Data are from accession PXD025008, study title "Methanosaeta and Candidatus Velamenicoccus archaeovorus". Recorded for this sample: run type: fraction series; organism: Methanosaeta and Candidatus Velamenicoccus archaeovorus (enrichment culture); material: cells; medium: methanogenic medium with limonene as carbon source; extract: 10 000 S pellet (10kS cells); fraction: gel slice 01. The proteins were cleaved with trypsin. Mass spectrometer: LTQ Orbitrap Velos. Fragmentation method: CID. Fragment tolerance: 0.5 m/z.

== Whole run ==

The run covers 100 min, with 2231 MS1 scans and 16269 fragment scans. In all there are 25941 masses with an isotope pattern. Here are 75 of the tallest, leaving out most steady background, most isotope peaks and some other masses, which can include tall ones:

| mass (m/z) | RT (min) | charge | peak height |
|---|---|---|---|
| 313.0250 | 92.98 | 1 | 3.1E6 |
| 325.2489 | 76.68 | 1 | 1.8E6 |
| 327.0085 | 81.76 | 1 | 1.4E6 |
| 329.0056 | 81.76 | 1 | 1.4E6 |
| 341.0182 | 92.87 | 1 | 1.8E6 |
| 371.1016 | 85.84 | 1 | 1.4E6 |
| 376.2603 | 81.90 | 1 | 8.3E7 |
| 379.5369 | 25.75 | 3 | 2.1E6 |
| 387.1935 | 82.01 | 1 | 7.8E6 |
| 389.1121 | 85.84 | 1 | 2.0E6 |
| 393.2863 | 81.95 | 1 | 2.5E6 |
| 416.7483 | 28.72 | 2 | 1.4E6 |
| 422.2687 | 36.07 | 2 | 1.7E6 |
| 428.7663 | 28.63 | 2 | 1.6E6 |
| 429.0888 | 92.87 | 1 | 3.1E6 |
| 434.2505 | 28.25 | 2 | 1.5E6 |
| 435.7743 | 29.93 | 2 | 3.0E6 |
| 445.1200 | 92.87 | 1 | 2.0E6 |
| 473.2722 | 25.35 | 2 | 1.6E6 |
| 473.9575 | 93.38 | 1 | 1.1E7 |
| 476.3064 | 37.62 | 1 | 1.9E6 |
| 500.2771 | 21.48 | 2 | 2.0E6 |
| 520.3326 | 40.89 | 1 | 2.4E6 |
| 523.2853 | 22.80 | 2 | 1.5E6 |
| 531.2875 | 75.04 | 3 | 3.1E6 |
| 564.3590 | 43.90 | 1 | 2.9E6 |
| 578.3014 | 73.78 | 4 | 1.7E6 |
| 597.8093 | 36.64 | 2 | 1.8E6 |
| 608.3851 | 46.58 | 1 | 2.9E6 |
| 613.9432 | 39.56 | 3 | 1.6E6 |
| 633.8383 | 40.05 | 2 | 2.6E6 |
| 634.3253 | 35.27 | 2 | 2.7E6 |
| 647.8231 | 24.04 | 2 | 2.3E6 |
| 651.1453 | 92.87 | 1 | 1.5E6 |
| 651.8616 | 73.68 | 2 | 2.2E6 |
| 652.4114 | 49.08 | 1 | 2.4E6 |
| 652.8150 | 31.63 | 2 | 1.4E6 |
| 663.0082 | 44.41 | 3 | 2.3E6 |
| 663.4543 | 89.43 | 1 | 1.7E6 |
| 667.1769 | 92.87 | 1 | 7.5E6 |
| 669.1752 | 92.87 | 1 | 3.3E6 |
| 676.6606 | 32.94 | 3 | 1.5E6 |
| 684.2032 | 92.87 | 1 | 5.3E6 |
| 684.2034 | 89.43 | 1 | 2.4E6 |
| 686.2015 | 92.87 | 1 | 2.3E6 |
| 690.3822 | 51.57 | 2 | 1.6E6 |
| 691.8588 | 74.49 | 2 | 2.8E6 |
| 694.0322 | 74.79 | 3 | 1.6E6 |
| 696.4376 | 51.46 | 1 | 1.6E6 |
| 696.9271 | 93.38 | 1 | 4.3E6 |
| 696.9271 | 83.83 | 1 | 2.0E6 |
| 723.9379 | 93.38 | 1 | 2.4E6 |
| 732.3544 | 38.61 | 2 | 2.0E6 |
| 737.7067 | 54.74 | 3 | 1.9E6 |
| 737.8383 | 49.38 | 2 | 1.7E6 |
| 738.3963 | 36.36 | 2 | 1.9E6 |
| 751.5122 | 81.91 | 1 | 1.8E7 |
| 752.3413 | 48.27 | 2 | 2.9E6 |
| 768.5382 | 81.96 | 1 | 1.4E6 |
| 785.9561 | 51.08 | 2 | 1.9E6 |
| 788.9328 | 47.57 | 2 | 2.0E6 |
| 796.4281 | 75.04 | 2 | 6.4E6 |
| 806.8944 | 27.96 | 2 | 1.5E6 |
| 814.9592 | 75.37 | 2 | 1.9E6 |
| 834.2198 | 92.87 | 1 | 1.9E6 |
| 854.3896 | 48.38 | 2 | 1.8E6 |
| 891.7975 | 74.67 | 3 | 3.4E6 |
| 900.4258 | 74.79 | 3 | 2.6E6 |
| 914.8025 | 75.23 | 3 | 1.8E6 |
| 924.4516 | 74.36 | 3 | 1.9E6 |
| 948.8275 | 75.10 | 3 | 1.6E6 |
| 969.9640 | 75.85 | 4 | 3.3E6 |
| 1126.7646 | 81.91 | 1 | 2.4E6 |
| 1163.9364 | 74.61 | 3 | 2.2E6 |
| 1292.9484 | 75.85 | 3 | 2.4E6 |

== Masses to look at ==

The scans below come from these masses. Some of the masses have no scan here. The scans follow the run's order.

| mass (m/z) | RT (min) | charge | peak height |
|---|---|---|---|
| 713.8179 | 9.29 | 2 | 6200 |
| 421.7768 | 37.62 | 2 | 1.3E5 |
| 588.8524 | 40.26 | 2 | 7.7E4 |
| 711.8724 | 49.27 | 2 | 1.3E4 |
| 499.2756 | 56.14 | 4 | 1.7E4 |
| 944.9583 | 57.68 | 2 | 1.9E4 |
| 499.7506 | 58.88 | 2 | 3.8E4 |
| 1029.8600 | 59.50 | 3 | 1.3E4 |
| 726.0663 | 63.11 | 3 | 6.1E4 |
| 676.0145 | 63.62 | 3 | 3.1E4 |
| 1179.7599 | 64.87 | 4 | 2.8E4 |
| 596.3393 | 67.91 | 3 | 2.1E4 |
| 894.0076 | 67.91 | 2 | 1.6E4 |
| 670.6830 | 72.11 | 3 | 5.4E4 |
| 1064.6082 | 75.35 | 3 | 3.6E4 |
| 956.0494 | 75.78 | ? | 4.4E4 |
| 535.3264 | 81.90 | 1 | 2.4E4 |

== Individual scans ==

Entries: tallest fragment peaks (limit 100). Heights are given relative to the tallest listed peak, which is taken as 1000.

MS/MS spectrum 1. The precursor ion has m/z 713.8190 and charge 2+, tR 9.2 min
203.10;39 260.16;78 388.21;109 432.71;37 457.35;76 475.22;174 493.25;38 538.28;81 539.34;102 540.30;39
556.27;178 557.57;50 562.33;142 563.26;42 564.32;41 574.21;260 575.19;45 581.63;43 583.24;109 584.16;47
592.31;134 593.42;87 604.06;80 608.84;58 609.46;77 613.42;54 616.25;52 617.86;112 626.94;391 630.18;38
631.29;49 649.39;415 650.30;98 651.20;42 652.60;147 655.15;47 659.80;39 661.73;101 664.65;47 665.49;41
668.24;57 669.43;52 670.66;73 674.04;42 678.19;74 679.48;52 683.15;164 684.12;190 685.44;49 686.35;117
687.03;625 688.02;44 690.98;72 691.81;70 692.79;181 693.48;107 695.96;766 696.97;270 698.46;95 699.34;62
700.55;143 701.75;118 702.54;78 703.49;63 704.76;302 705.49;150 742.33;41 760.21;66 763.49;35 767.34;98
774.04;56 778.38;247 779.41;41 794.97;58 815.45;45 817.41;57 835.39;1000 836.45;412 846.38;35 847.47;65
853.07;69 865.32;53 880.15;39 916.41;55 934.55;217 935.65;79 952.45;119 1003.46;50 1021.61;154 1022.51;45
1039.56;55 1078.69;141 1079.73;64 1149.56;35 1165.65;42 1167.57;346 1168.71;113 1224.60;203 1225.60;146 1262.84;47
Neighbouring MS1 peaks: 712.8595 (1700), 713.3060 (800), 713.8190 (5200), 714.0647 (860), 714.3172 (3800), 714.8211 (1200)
Possible sequences: no confident match

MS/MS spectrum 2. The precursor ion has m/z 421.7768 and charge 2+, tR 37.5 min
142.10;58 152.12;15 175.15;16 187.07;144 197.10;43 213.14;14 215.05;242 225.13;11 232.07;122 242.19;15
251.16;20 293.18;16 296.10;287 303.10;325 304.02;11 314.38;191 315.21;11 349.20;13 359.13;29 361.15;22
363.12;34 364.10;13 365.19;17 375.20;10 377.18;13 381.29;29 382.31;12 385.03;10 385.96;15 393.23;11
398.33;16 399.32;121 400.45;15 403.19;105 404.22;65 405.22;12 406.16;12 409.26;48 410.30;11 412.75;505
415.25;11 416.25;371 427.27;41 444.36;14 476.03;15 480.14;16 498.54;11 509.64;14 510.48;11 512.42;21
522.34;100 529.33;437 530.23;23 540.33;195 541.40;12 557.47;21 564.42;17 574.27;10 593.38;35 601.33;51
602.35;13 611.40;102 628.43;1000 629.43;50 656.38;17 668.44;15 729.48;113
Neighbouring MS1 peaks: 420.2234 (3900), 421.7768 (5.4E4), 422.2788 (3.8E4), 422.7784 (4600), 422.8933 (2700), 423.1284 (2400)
Possible sequences:
#1 ITVLLAGR (prob. 0.99)
Assigned peaks: 232.07 -> y2, 303.10 -> y3, 416.25 -> y4, 529.33 -> y5, 628.43 -> y6, 729.48 -> y7, 215.05 -> b2, 427.27 -> b4, 540.33 -> b5, 611.40 -> b6, 197.10 -> b2-H2O, 296.10 -> b3-H2O, 409.26 -> b4-H2O, 522.34 -> b5-H2O, 593.38 -> b6-H2O, 187.07 -> a2, 399.32 -> a4, 412.75 -> precursor-H2O^2, 410.30 -> b4-H2O isotope, 530.23 -> y5 isotope, 541.40 -> b5 isotope, 629.43 -> y6 isotope

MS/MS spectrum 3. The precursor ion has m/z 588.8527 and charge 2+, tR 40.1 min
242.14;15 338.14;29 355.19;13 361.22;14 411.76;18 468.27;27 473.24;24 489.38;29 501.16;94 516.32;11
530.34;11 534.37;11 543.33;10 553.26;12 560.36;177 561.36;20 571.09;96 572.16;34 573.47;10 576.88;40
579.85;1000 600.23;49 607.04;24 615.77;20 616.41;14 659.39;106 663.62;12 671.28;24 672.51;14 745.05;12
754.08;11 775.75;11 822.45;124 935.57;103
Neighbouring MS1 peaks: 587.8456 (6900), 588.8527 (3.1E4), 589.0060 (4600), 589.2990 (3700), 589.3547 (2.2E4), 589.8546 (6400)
Possible sequences:
#1 QIIYVAQTLK (prob. 0.99)
Assigned peaks: 361.22 -> y3, 489.38 -> y4, 560.36 -> y5, 659.39 -> y6, 822.45 -> y7, 935.57 -> y8, 468.27 -> y8^2, 338.14 -> b3-NH3, 501.16 -> b4-NH3, 600.23 -> b5-NH3, 671.28 -> b6-NH3, 579.85 -> precursor-H2O^2, 561.36 -> y5 isotope

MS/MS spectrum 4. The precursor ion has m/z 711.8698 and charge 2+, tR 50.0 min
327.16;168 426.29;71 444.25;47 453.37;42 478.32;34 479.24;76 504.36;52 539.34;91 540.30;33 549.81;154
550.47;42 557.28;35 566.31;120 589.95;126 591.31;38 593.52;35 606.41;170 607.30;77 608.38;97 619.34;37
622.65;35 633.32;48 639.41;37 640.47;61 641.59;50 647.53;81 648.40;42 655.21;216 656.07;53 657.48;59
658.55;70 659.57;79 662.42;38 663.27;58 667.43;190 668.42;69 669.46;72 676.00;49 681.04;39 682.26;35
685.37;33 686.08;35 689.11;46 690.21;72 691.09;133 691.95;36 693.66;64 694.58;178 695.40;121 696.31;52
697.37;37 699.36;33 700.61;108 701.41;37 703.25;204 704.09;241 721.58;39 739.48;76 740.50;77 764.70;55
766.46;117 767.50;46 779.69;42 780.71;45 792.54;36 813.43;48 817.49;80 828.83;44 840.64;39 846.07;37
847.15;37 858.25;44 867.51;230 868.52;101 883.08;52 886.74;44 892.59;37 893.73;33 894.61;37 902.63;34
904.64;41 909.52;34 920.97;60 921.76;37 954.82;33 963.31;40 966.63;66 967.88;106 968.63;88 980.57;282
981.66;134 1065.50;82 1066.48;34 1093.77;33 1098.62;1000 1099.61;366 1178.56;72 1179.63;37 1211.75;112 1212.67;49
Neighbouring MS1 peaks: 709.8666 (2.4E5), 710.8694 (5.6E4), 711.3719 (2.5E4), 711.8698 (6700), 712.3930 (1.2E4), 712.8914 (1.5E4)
Possible sequences: no peptide assigned

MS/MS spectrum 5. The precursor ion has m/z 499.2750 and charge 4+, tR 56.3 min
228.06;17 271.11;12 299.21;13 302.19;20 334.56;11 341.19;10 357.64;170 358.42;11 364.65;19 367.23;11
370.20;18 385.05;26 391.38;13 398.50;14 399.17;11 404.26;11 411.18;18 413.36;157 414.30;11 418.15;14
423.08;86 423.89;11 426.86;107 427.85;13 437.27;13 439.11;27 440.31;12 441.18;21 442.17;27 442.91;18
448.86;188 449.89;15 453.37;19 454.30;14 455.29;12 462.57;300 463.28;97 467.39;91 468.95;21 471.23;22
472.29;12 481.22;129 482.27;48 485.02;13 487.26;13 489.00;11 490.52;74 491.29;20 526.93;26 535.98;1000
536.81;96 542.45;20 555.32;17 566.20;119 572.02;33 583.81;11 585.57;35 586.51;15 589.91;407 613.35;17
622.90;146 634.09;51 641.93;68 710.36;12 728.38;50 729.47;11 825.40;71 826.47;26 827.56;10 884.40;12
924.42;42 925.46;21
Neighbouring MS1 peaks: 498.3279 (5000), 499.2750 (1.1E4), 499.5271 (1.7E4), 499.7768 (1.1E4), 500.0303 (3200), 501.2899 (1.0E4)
Possible sequences:
#1 AGVAAKDDPVFAAILHSGVR (prob. 0.99)
Assigned peaks: 426.86 -> y8^2, 535.98 -> y10^2, 357.64 -> y10^3, 585.57 -> y11^2, 634.09 -> y12^2, 423.08 -> y12^3, 566.20 -> y16^3, 589.91 -> y17^3, 622.90 -> y18^3, 641.93 -> y19^3, 728.38 -> b8, 825.40 -> b9, 413.36 -> b9^2, 924.42 -> b10, 572.02 -> b12^2, 481.22 -> b6-NH3, 462.57 -> b10^2 or y9^2, 482.27 -> b6-NH3 isotope, 729.47 -> b8 isotope, 826.47 -> b9 isotope, 925.46 -> b10 isotope

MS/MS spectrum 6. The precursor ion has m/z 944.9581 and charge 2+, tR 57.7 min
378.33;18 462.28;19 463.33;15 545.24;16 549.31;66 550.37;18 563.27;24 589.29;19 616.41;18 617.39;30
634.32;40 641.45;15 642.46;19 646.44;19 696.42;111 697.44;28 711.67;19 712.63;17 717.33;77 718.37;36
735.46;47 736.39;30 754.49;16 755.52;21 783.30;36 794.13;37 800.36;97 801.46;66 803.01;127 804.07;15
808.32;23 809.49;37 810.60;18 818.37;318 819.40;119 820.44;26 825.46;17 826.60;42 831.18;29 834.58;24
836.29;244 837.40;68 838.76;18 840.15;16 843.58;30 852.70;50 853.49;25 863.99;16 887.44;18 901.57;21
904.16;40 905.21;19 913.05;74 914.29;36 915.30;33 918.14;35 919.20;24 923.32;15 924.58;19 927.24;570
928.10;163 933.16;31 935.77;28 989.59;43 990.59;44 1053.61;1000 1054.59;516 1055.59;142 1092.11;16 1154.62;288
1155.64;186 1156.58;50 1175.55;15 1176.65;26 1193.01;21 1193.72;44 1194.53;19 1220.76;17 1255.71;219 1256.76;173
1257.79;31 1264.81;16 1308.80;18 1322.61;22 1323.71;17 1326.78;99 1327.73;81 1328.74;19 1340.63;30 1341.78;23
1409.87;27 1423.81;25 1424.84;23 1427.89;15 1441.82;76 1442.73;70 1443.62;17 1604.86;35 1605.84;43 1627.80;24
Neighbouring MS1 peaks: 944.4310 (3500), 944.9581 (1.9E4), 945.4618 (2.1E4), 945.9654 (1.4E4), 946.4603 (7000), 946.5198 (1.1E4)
Possible sequences:
#1 GQVYDATTPM[+15.9949]IFSSLSR (prob. 0.99)
Assigned peaks: 462.28 -> y4, 549.31 -> y5, 696.42 -> y6, 809.49 -> y7, 1053.61 -> y9, 1154.62 -> y10, 1255.71 -> y11, 1326.78 -> y12, 1441.82 -> y13, 1604.86 -> y14, 803.01 -> y14^2, 563.27 -> b5, 634.32 -> b6, 735.46 -> b7, 836.29 -> b8, 1193.72 -> b11, 1340.63 -> b12, 1627.80 -> b15, 1423.81 -> y13-H2O, 617.39 -> b6-NH3, 717.33 -> b7-H2O, 818.37 -> b8-H2O, 1176.65 -> b11-NH3, 1322.61 -> b12-H2O, 550.37 -> y5 isotope, 697.44 -> y6 isotope, 810.60 -> y7 isotope, 837.40 -> b8 isotope, 1054.59 -> y9 isotope, 1155.64 -> y10 isotope, 1194.53 -> b11 isotope, 1256.76 -> y11 isotope, 1327.73 -> y12 isotope, 1341.78 -> b12 isotope, 1424.84 -> y13-H2O isotope, 1442.73 -> y13 isotope, 1605.84 -> y14 isotope

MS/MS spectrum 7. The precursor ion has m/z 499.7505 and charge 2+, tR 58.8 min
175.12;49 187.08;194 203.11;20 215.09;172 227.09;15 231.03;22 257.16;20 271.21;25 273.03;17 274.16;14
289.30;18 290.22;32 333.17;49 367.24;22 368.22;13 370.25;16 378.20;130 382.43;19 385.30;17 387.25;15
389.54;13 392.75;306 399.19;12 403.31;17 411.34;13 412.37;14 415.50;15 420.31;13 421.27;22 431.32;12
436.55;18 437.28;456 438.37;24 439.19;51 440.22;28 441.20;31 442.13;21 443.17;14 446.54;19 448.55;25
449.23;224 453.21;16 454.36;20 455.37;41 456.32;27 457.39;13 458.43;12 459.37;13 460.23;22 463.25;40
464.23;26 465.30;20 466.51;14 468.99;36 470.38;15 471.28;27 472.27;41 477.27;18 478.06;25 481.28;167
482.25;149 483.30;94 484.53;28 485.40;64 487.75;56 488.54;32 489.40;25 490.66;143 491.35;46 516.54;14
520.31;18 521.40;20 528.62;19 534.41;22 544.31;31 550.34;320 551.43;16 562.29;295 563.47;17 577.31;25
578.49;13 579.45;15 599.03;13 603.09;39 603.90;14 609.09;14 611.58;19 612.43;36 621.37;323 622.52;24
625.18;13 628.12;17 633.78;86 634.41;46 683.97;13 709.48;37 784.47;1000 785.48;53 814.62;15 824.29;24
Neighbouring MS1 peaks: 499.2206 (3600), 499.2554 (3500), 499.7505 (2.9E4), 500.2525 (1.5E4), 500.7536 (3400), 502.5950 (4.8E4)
Possible sequences:
#1 DVYALFDR (prob. 0.99)
Assigned peaks: 175.12 -> y1, 290.22 -> y2, 437.28 -> y3, 550.34 -> y4, 621.37 -> y5, 784.47 -> y6, 392.75 -> y6^2, 215.09 -> b2, 378.20 -> b3, 449.23 -> b4, 562.29 -> b5, 709.48 -> b6, 544.31 -> b5-H2O, 187.08 -> a2, 421.27 -> a4, 490.66 -> precursor-H2O^2, 438.37 -> y3 isotope, 551.43 -> y4 isotope, 563.47 -> b5 isotope, 622.52 -> y5 isotope, 785.48 -> y6 isotope

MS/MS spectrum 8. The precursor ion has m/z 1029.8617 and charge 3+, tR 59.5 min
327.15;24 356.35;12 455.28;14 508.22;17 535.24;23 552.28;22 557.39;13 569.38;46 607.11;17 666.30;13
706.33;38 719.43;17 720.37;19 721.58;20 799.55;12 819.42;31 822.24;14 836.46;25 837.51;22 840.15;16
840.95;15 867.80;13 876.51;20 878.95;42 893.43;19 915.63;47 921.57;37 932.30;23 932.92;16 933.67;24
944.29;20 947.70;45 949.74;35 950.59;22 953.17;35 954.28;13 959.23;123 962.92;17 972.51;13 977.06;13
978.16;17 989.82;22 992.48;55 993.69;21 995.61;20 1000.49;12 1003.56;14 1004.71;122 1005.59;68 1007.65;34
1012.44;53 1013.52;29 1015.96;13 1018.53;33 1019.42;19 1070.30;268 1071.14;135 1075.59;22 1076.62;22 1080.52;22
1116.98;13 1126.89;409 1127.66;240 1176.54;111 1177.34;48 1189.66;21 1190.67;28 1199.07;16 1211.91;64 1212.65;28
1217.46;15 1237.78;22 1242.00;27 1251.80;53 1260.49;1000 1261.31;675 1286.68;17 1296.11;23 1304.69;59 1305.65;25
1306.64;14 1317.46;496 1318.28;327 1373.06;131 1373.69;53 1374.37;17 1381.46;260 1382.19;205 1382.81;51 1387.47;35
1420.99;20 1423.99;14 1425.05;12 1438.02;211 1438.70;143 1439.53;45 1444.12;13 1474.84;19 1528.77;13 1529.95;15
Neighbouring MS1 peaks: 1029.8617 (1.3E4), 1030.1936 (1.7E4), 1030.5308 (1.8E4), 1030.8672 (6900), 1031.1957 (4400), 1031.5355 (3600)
Possible sequences:
#1 NVIQNPAVLMPTLGSAASTTEPGETKGFEK (prob. 0.90)
Assigned peaks: 992.48 -> y9, 1004.71 -> y20^2, 1070.30 -> y21^2, 1126.89 -> y22^2, 1176.54 -> y23^2, 1260.49 -> y25^2, 1317.46 -> y26^2, 1381.46 -> y27^2, 1438.02 -> y28^2, 959.23 -> y28^3, 327.15 -> b3, 569.38 -> b5, 836.46 -> b8, 949.74 -> b9, 1080.52 -> b10, 933.67 -> b19^2, 1304.69 -> b26^2, 1373.06 -> y27-NH3^2, 819.42 -> b8-NH3, 1373.69 -> b13-H2O, 950.59 -> b9 isotope

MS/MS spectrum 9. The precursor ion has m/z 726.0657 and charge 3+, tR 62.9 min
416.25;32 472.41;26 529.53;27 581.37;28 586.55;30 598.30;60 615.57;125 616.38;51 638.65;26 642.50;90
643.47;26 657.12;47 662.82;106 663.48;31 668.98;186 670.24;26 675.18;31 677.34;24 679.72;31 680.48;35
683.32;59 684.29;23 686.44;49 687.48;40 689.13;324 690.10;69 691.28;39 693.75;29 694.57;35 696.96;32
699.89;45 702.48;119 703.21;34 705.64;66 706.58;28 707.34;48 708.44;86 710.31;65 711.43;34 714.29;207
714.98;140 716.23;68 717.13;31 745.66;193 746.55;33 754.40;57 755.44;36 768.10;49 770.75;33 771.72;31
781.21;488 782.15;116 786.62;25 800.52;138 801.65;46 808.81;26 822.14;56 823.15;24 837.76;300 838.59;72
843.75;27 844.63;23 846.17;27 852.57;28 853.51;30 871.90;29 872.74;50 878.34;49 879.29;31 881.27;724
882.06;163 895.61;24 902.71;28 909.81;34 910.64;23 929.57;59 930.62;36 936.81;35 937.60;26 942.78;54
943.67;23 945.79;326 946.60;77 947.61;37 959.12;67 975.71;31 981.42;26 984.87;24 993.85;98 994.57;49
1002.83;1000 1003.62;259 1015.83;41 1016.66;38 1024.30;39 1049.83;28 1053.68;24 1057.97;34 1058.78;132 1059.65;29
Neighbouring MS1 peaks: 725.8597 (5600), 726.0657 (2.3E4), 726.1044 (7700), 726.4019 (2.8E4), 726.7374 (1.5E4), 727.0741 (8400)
Possible sequences:
#1 ATNESIALFGDKEASGIVLLK (prob. 0.99)
Assigned peaks: 472.41 -> y4, 642.50 -> y6, 745.66 -> y14^2, 781.21 -> y15^2, 837.76 -> y16^2, 881.27 -> y17^2, 945.79 -> y18^2, 1002.83 -> y19^2, 668.98 -> y19^3, 702.48 -> y20^3, 416.25 -> b4, 993.85 -> y19-H2O^2, 615.57 -> y12^2 or b12-H2O^2, 689.13 -> y13^2 or b13^2, 800.52 -> y8 or b8, 643.47 -> y6 isotope

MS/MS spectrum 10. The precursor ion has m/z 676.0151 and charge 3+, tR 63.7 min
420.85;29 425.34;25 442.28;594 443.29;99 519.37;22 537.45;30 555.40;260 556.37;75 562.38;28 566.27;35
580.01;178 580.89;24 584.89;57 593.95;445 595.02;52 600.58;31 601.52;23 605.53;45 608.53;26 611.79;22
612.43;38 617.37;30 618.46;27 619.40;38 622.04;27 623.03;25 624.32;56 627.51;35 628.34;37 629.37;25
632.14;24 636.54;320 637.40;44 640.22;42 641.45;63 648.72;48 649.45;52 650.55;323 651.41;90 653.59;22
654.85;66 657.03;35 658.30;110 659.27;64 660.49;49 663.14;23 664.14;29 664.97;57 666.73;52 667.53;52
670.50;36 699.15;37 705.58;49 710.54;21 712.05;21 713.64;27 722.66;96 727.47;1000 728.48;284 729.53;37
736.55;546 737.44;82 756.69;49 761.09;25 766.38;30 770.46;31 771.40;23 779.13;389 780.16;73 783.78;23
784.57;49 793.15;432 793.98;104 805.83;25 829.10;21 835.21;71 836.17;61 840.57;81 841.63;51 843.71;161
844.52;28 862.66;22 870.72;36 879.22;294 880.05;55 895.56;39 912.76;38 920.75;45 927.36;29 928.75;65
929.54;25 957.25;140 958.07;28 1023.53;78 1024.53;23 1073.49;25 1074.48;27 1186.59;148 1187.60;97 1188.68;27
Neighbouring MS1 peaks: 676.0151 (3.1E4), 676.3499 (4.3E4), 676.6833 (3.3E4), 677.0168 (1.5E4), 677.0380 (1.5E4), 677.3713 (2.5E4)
Possible sequences:
#1 IGVAEM[+15.9949]YDKYLGDIPGIR (prob. 0.99)
Assigned peaks: 442.28 -> y4, 555.40 -> y5, 727.47 -> y7, 840.57 -> y8, 779.13 -> y13^2, 843.71 -> y14^2, 879.22 -> y15^2, 957.25 -> y17^2, 617.37 -> b6, 1023.53 -> b9, 1186.59 -> b10, 593.95 -> b10^2, 650.55 -> b11^2, 736.55 -> b13^2, 793.15 -> b14^2, 443.29 -> y4 isotope, 556.37 -> y5 isotope, 728.48 -> y7 isotope, 1024.53 -> b9 isotope, 1187.60 -> b10 isotope

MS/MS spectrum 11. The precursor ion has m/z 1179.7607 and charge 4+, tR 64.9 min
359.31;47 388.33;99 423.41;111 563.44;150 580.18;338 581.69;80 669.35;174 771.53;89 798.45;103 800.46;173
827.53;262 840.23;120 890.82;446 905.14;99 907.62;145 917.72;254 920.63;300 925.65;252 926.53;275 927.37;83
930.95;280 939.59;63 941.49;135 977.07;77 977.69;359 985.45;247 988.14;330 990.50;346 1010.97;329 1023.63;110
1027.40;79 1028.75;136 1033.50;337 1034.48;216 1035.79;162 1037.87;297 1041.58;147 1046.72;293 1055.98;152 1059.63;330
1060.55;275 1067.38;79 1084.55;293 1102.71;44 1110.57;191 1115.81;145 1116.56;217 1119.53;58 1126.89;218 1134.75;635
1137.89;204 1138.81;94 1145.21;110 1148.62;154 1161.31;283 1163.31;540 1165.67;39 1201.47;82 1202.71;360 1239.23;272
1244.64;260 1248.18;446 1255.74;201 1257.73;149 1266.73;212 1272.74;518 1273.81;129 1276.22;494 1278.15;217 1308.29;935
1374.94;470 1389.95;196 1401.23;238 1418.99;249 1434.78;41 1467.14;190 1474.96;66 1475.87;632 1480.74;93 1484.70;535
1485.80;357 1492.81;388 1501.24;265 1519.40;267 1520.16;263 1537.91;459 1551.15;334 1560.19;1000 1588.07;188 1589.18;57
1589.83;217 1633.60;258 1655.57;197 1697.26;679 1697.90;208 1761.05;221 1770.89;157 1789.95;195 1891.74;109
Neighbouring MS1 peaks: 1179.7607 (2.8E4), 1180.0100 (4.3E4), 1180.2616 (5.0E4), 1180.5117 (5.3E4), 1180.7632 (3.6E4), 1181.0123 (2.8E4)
Possible sequences: not identified

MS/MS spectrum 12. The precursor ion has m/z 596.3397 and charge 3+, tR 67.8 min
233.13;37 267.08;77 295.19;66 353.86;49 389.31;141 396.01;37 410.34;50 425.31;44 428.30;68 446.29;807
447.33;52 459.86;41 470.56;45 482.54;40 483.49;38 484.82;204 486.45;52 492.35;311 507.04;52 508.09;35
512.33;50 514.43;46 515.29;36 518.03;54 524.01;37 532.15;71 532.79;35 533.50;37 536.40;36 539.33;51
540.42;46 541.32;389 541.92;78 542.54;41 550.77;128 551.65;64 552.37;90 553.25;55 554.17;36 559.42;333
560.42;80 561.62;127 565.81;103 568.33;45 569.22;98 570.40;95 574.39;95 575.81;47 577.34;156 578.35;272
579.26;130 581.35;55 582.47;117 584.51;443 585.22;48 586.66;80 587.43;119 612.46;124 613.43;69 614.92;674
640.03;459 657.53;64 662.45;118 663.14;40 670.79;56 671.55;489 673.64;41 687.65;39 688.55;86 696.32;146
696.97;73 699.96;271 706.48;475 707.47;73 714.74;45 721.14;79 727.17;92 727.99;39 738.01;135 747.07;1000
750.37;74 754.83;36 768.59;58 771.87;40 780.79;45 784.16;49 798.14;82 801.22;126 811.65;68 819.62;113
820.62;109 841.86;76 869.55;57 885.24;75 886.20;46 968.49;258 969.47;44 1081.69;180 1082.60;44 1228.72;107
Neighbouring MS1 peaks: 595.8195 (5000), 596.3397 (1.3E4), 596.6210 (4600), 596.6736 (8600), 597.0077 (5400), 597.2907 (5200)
Possible sequences:
#1 QVTLQSPDVIFIGTIR (prob. 0.99)
Assigned peaks: 389.31 -> y3, 446.29 -> y4, 559.42 -> y5, 706.48 -> y6, 819.62 -> y7, 459.86 -> y8^2, 565.81 -> y10^2, 657.53 -> b6, 869.55 -> b8, 968.49 -> b9, 484.82 -> b9^2, 1081.69 -> b10, 541.32 -> b10^2, 1228.72 -> b11, 614.92 -> b11^2, 671.55 -> b12^2, 699.96 -> b13^2, 428.30 -> y4-H2O, 688.55 -> y6-H2O, 425.31 -> b4-NH3, 552.37 -> b5-H2O, 662.45 -> b12-H2O^2, 798.14 -> b15-H2O^2, 447.33 -> y4 isotope, 560.42 -> y5 isotope, 707.47 -> y6 isotope, 969.47 -> b9 isotope, 1082.60 -> b10 isotope

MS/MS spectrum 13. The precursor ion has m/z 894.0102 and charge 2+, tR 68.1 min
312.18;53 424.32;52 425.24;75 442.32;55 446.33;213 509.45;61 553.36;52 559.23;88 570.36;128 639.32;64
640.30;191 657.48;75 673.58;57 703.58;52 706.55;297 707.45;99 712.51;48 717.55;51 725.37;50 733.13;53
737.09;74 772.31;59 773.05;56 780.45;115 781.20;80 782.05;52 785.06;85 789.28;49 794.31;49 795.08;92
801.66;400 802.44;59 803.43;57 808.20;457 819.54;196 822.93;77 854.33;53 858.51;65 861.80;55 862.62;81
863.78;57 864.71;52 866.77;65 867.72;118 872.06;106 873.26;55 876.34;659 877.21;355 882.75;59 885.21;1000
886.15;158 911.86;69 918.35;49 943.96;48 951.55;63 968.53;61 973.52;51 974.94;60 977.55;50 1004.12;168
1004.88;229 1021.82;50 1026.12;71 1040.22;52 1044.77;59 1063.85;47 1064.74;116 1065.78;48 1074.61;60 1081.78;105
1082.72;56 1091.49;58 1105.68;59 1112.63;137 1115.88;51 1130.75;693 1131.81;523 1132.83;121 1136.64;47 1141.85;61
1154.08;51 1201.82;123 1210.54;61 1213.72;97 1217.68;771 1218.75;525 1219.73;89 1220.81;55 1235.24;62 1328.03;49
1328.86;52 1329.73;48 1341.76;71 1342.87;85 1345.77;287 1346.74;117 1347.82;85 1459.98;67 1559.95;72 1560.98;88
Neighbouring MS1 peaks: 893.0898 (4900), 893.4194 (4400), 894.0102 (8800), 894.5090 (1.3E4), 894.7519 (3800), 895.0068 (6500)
Same neutral mass as scan 12, in a different charge state and at about the same time. The peaks in common include that scan's b6, b9, y4, y6 and y7.
Possible sequences:
#1 QVTLQSPDVIFIGTIR (prob. 0.99)
Assigned peaks: 446.33 -> y4, 706.55 -> y6, 819.54 -> y7, 1130.75 -> y10, 1217.68 -> y11, 1345.77 -> y12, 1559.95 -> y14, 780.45 -> y14^2, 442.32 -> b4, 570.36 -> b5, 657.48 -> b6, 968.53 -> b9, 1341.76 -> b12, 1112.63 -> y10-H2O, 312.18 -> b3-NH3, 424.32 -> b4-H2O, 425.24 -> b4-NH3, 553.36 -> b5-NH3, 639.32 -> b6-H2O, 640.30 -> b6-NH3, 951.55 -> b9-NH3, 885.21 -> precursor-H2O^2, 707.45 -> y6 isotope, 1131.81 -> y10 isotope, 1218.75 -> y11 isotope, 1346.74 -> y12 isotope

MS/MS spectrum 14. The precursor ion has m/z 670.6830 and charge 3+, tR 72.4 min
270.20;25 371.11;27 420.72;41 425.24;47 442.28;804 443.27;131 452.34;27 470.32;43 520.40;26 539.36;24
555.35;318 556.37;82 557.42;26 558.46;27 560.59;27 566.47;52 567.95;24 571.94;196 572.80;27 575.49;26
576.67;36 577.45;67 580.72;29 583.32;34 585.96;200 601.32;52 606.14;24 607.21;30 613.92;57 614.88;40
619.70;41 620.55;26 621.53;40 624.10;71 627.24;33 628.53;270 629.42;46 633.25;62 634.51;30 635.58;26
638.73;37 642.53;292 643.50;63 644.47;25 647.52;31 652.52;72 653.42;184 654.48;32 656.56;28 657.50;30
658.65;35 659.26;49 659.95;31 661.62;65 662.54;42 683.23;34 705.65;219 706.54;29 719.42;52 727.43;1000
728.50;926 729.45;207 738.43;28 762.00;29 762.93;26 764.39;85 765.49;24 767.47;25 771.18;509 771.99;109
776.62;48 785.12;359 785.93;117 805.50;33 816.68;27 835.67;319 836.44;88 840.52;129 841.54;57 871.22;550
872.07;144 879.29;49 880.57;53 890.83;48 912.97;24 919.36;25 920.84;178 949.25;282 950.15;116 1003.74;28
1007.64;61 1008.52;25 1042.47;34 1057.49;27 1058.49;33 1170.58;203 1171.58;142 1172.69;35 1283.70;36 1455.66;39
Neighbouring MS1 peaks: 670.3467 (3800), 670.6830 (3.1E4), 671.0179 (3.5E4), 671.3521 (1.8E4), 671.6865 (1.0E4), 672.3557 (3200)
Compared with scan 10, the neutral mass is about 16.00 Da lighter. The peaks in common include that scan's y4, y5, y7 and y8. Moved by the same mass, divided by the ion's charge: scan 10's b6 to 601.32, b9 to 1007.64, b10 to 1170.58, b10^2 to 585.96, b11^2 to 642.53.
Possible sequences:
#1 IGVAEMYDKYLGDIPGIR (prob. 0.99)
Assigned peaks: 442.28 -> y4, 555.35 -> y5, 727.43 -> y7, 840.52 -> y8, 566.47 -> y10^2, 705.65 -> y12^2, 771.18 -> y13^2, 835.67 -> y14^2, 871.22 -> y15^2, 920.84 -> y16^2, 949.25 -> y17^2, 470.32 -> b5, 601.32 -> b6, 764.39 -> b7, 1007.64 -> b9, 1170.58 -> b10, 585.96 -> b10^2, 1283.70 -> b11, 642.53 -> b11^2, 1455.66 -> b13, 785.12 -> b14^2, 425.24 -> y4-NH3, 653.42 -> y6-NH3, 583.32 -> b6-H2O, 443.27 -> y4 isotope, 556.37 -> y5 isotope, 654.48 -> y6-NH3 isotope, 765.49 -> b7 isotope, 841.54 -> y8 isotope, 1008.52 -> b9 isotope, 1171.58 -> b10 isotope

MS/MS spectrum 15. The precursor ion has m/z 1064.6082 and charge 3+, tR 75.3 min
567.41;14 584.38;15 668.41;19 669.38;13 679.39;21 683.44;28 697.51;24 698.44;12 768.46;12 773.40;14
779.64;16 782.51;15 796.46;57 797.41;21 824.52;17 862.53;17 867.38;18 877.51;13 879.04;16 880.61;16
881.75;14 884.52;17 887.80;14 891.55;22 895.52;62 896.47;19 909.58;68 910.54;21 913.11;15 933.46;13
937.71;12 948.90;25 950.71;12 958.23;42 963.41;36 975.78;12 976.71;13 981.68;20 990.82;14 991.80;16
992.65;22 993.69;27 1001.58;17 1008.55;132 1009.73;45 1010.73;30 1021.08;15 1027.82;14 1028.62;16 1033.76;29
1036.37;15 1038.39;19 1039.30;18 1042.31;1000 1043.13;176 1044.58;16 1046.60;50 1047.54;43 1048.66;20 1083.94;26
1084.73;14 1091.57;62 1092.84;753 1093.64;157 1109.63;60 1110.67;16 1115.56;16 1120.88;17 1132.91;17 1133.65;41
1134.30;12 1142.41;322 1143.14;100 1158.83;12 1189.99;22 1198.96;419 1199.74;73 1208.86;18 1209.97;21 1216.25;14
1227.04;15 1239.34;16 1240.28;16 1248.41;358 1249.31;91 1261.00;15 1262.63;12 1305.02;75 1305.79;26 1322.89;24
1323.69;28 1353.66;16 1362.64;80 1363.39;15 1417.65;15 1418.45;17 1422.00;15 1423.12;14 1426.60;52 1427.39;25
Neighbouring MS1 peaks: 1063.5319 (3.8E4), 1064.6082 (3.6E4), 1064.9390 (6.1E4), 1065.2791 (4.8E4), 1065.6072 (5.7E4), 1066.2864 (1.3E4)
Possible sequences:
#1 IAGVQDIVLVTPPDASGHVNPNILVIADLLK (prob. 0.99)
Assigned peaks: 1322.89 -> y12, 993.69 -> y19^2, 1042.31 -> y20^2, 1092.84 -> y21^2, 1142.41 -> y22^2, 1198.96 -> y23^2, 1248.41 -> y24^2, 1362.64 -> y26^2, 697.51 -> b7, 796.46 -> b8, 909.58 -> b9, 1008.55 -> b10, 1109.63 -> b11, 992.65 -> b20^2, 679.39 -> b7-H2O, 891.55 -> b9-H2O, 1091.57 -> b11-H2O, 698.44 -> b7 isotope, 797.41 -> b8 isotope, 910.54 -> b9 isotope, 1009.73 -> b10 isotope, 1110.67 -> b11 isotope

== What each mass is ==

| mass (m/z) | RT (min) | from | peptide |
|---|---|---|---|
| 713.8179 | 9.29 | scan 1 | unknown |
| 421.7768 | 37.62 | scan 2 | ITVLLAGR |
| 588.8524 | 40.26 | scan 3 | QIIYVAQTLK |
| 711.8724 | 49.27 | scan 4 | unknown |
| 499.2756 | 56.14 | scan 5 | AGVAAKDDPVFAAILHSGVR |
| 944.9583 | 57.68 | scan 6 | GQVYDATTPM[+15.9949]IFSSLSR |
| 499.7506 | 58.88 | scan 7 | DVYALFDR |
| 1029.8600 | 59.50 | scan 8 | NVIQNPAVLMPTLGSAASTTEPGETKGFEK |
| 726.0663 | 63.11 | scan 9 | ATNESIALFGDKEASGIVLLK |
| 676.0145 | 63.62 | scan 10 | IGVAEM[+15.9949]YDKYLGDIPGIR |
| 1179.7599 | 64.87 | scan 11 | unknown |
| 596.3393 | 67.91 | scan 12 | QVTLQSPDVIFIGTIR |
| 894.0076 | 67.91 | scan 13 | QVTLQSPDVIFIGTIR |
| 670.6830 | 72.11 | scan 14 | IGVAEMYDKYLGDIPGIR |
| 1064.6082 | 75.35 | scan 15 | IAGVQDIVLVTPPDASGHVNPNILVIADLLK |
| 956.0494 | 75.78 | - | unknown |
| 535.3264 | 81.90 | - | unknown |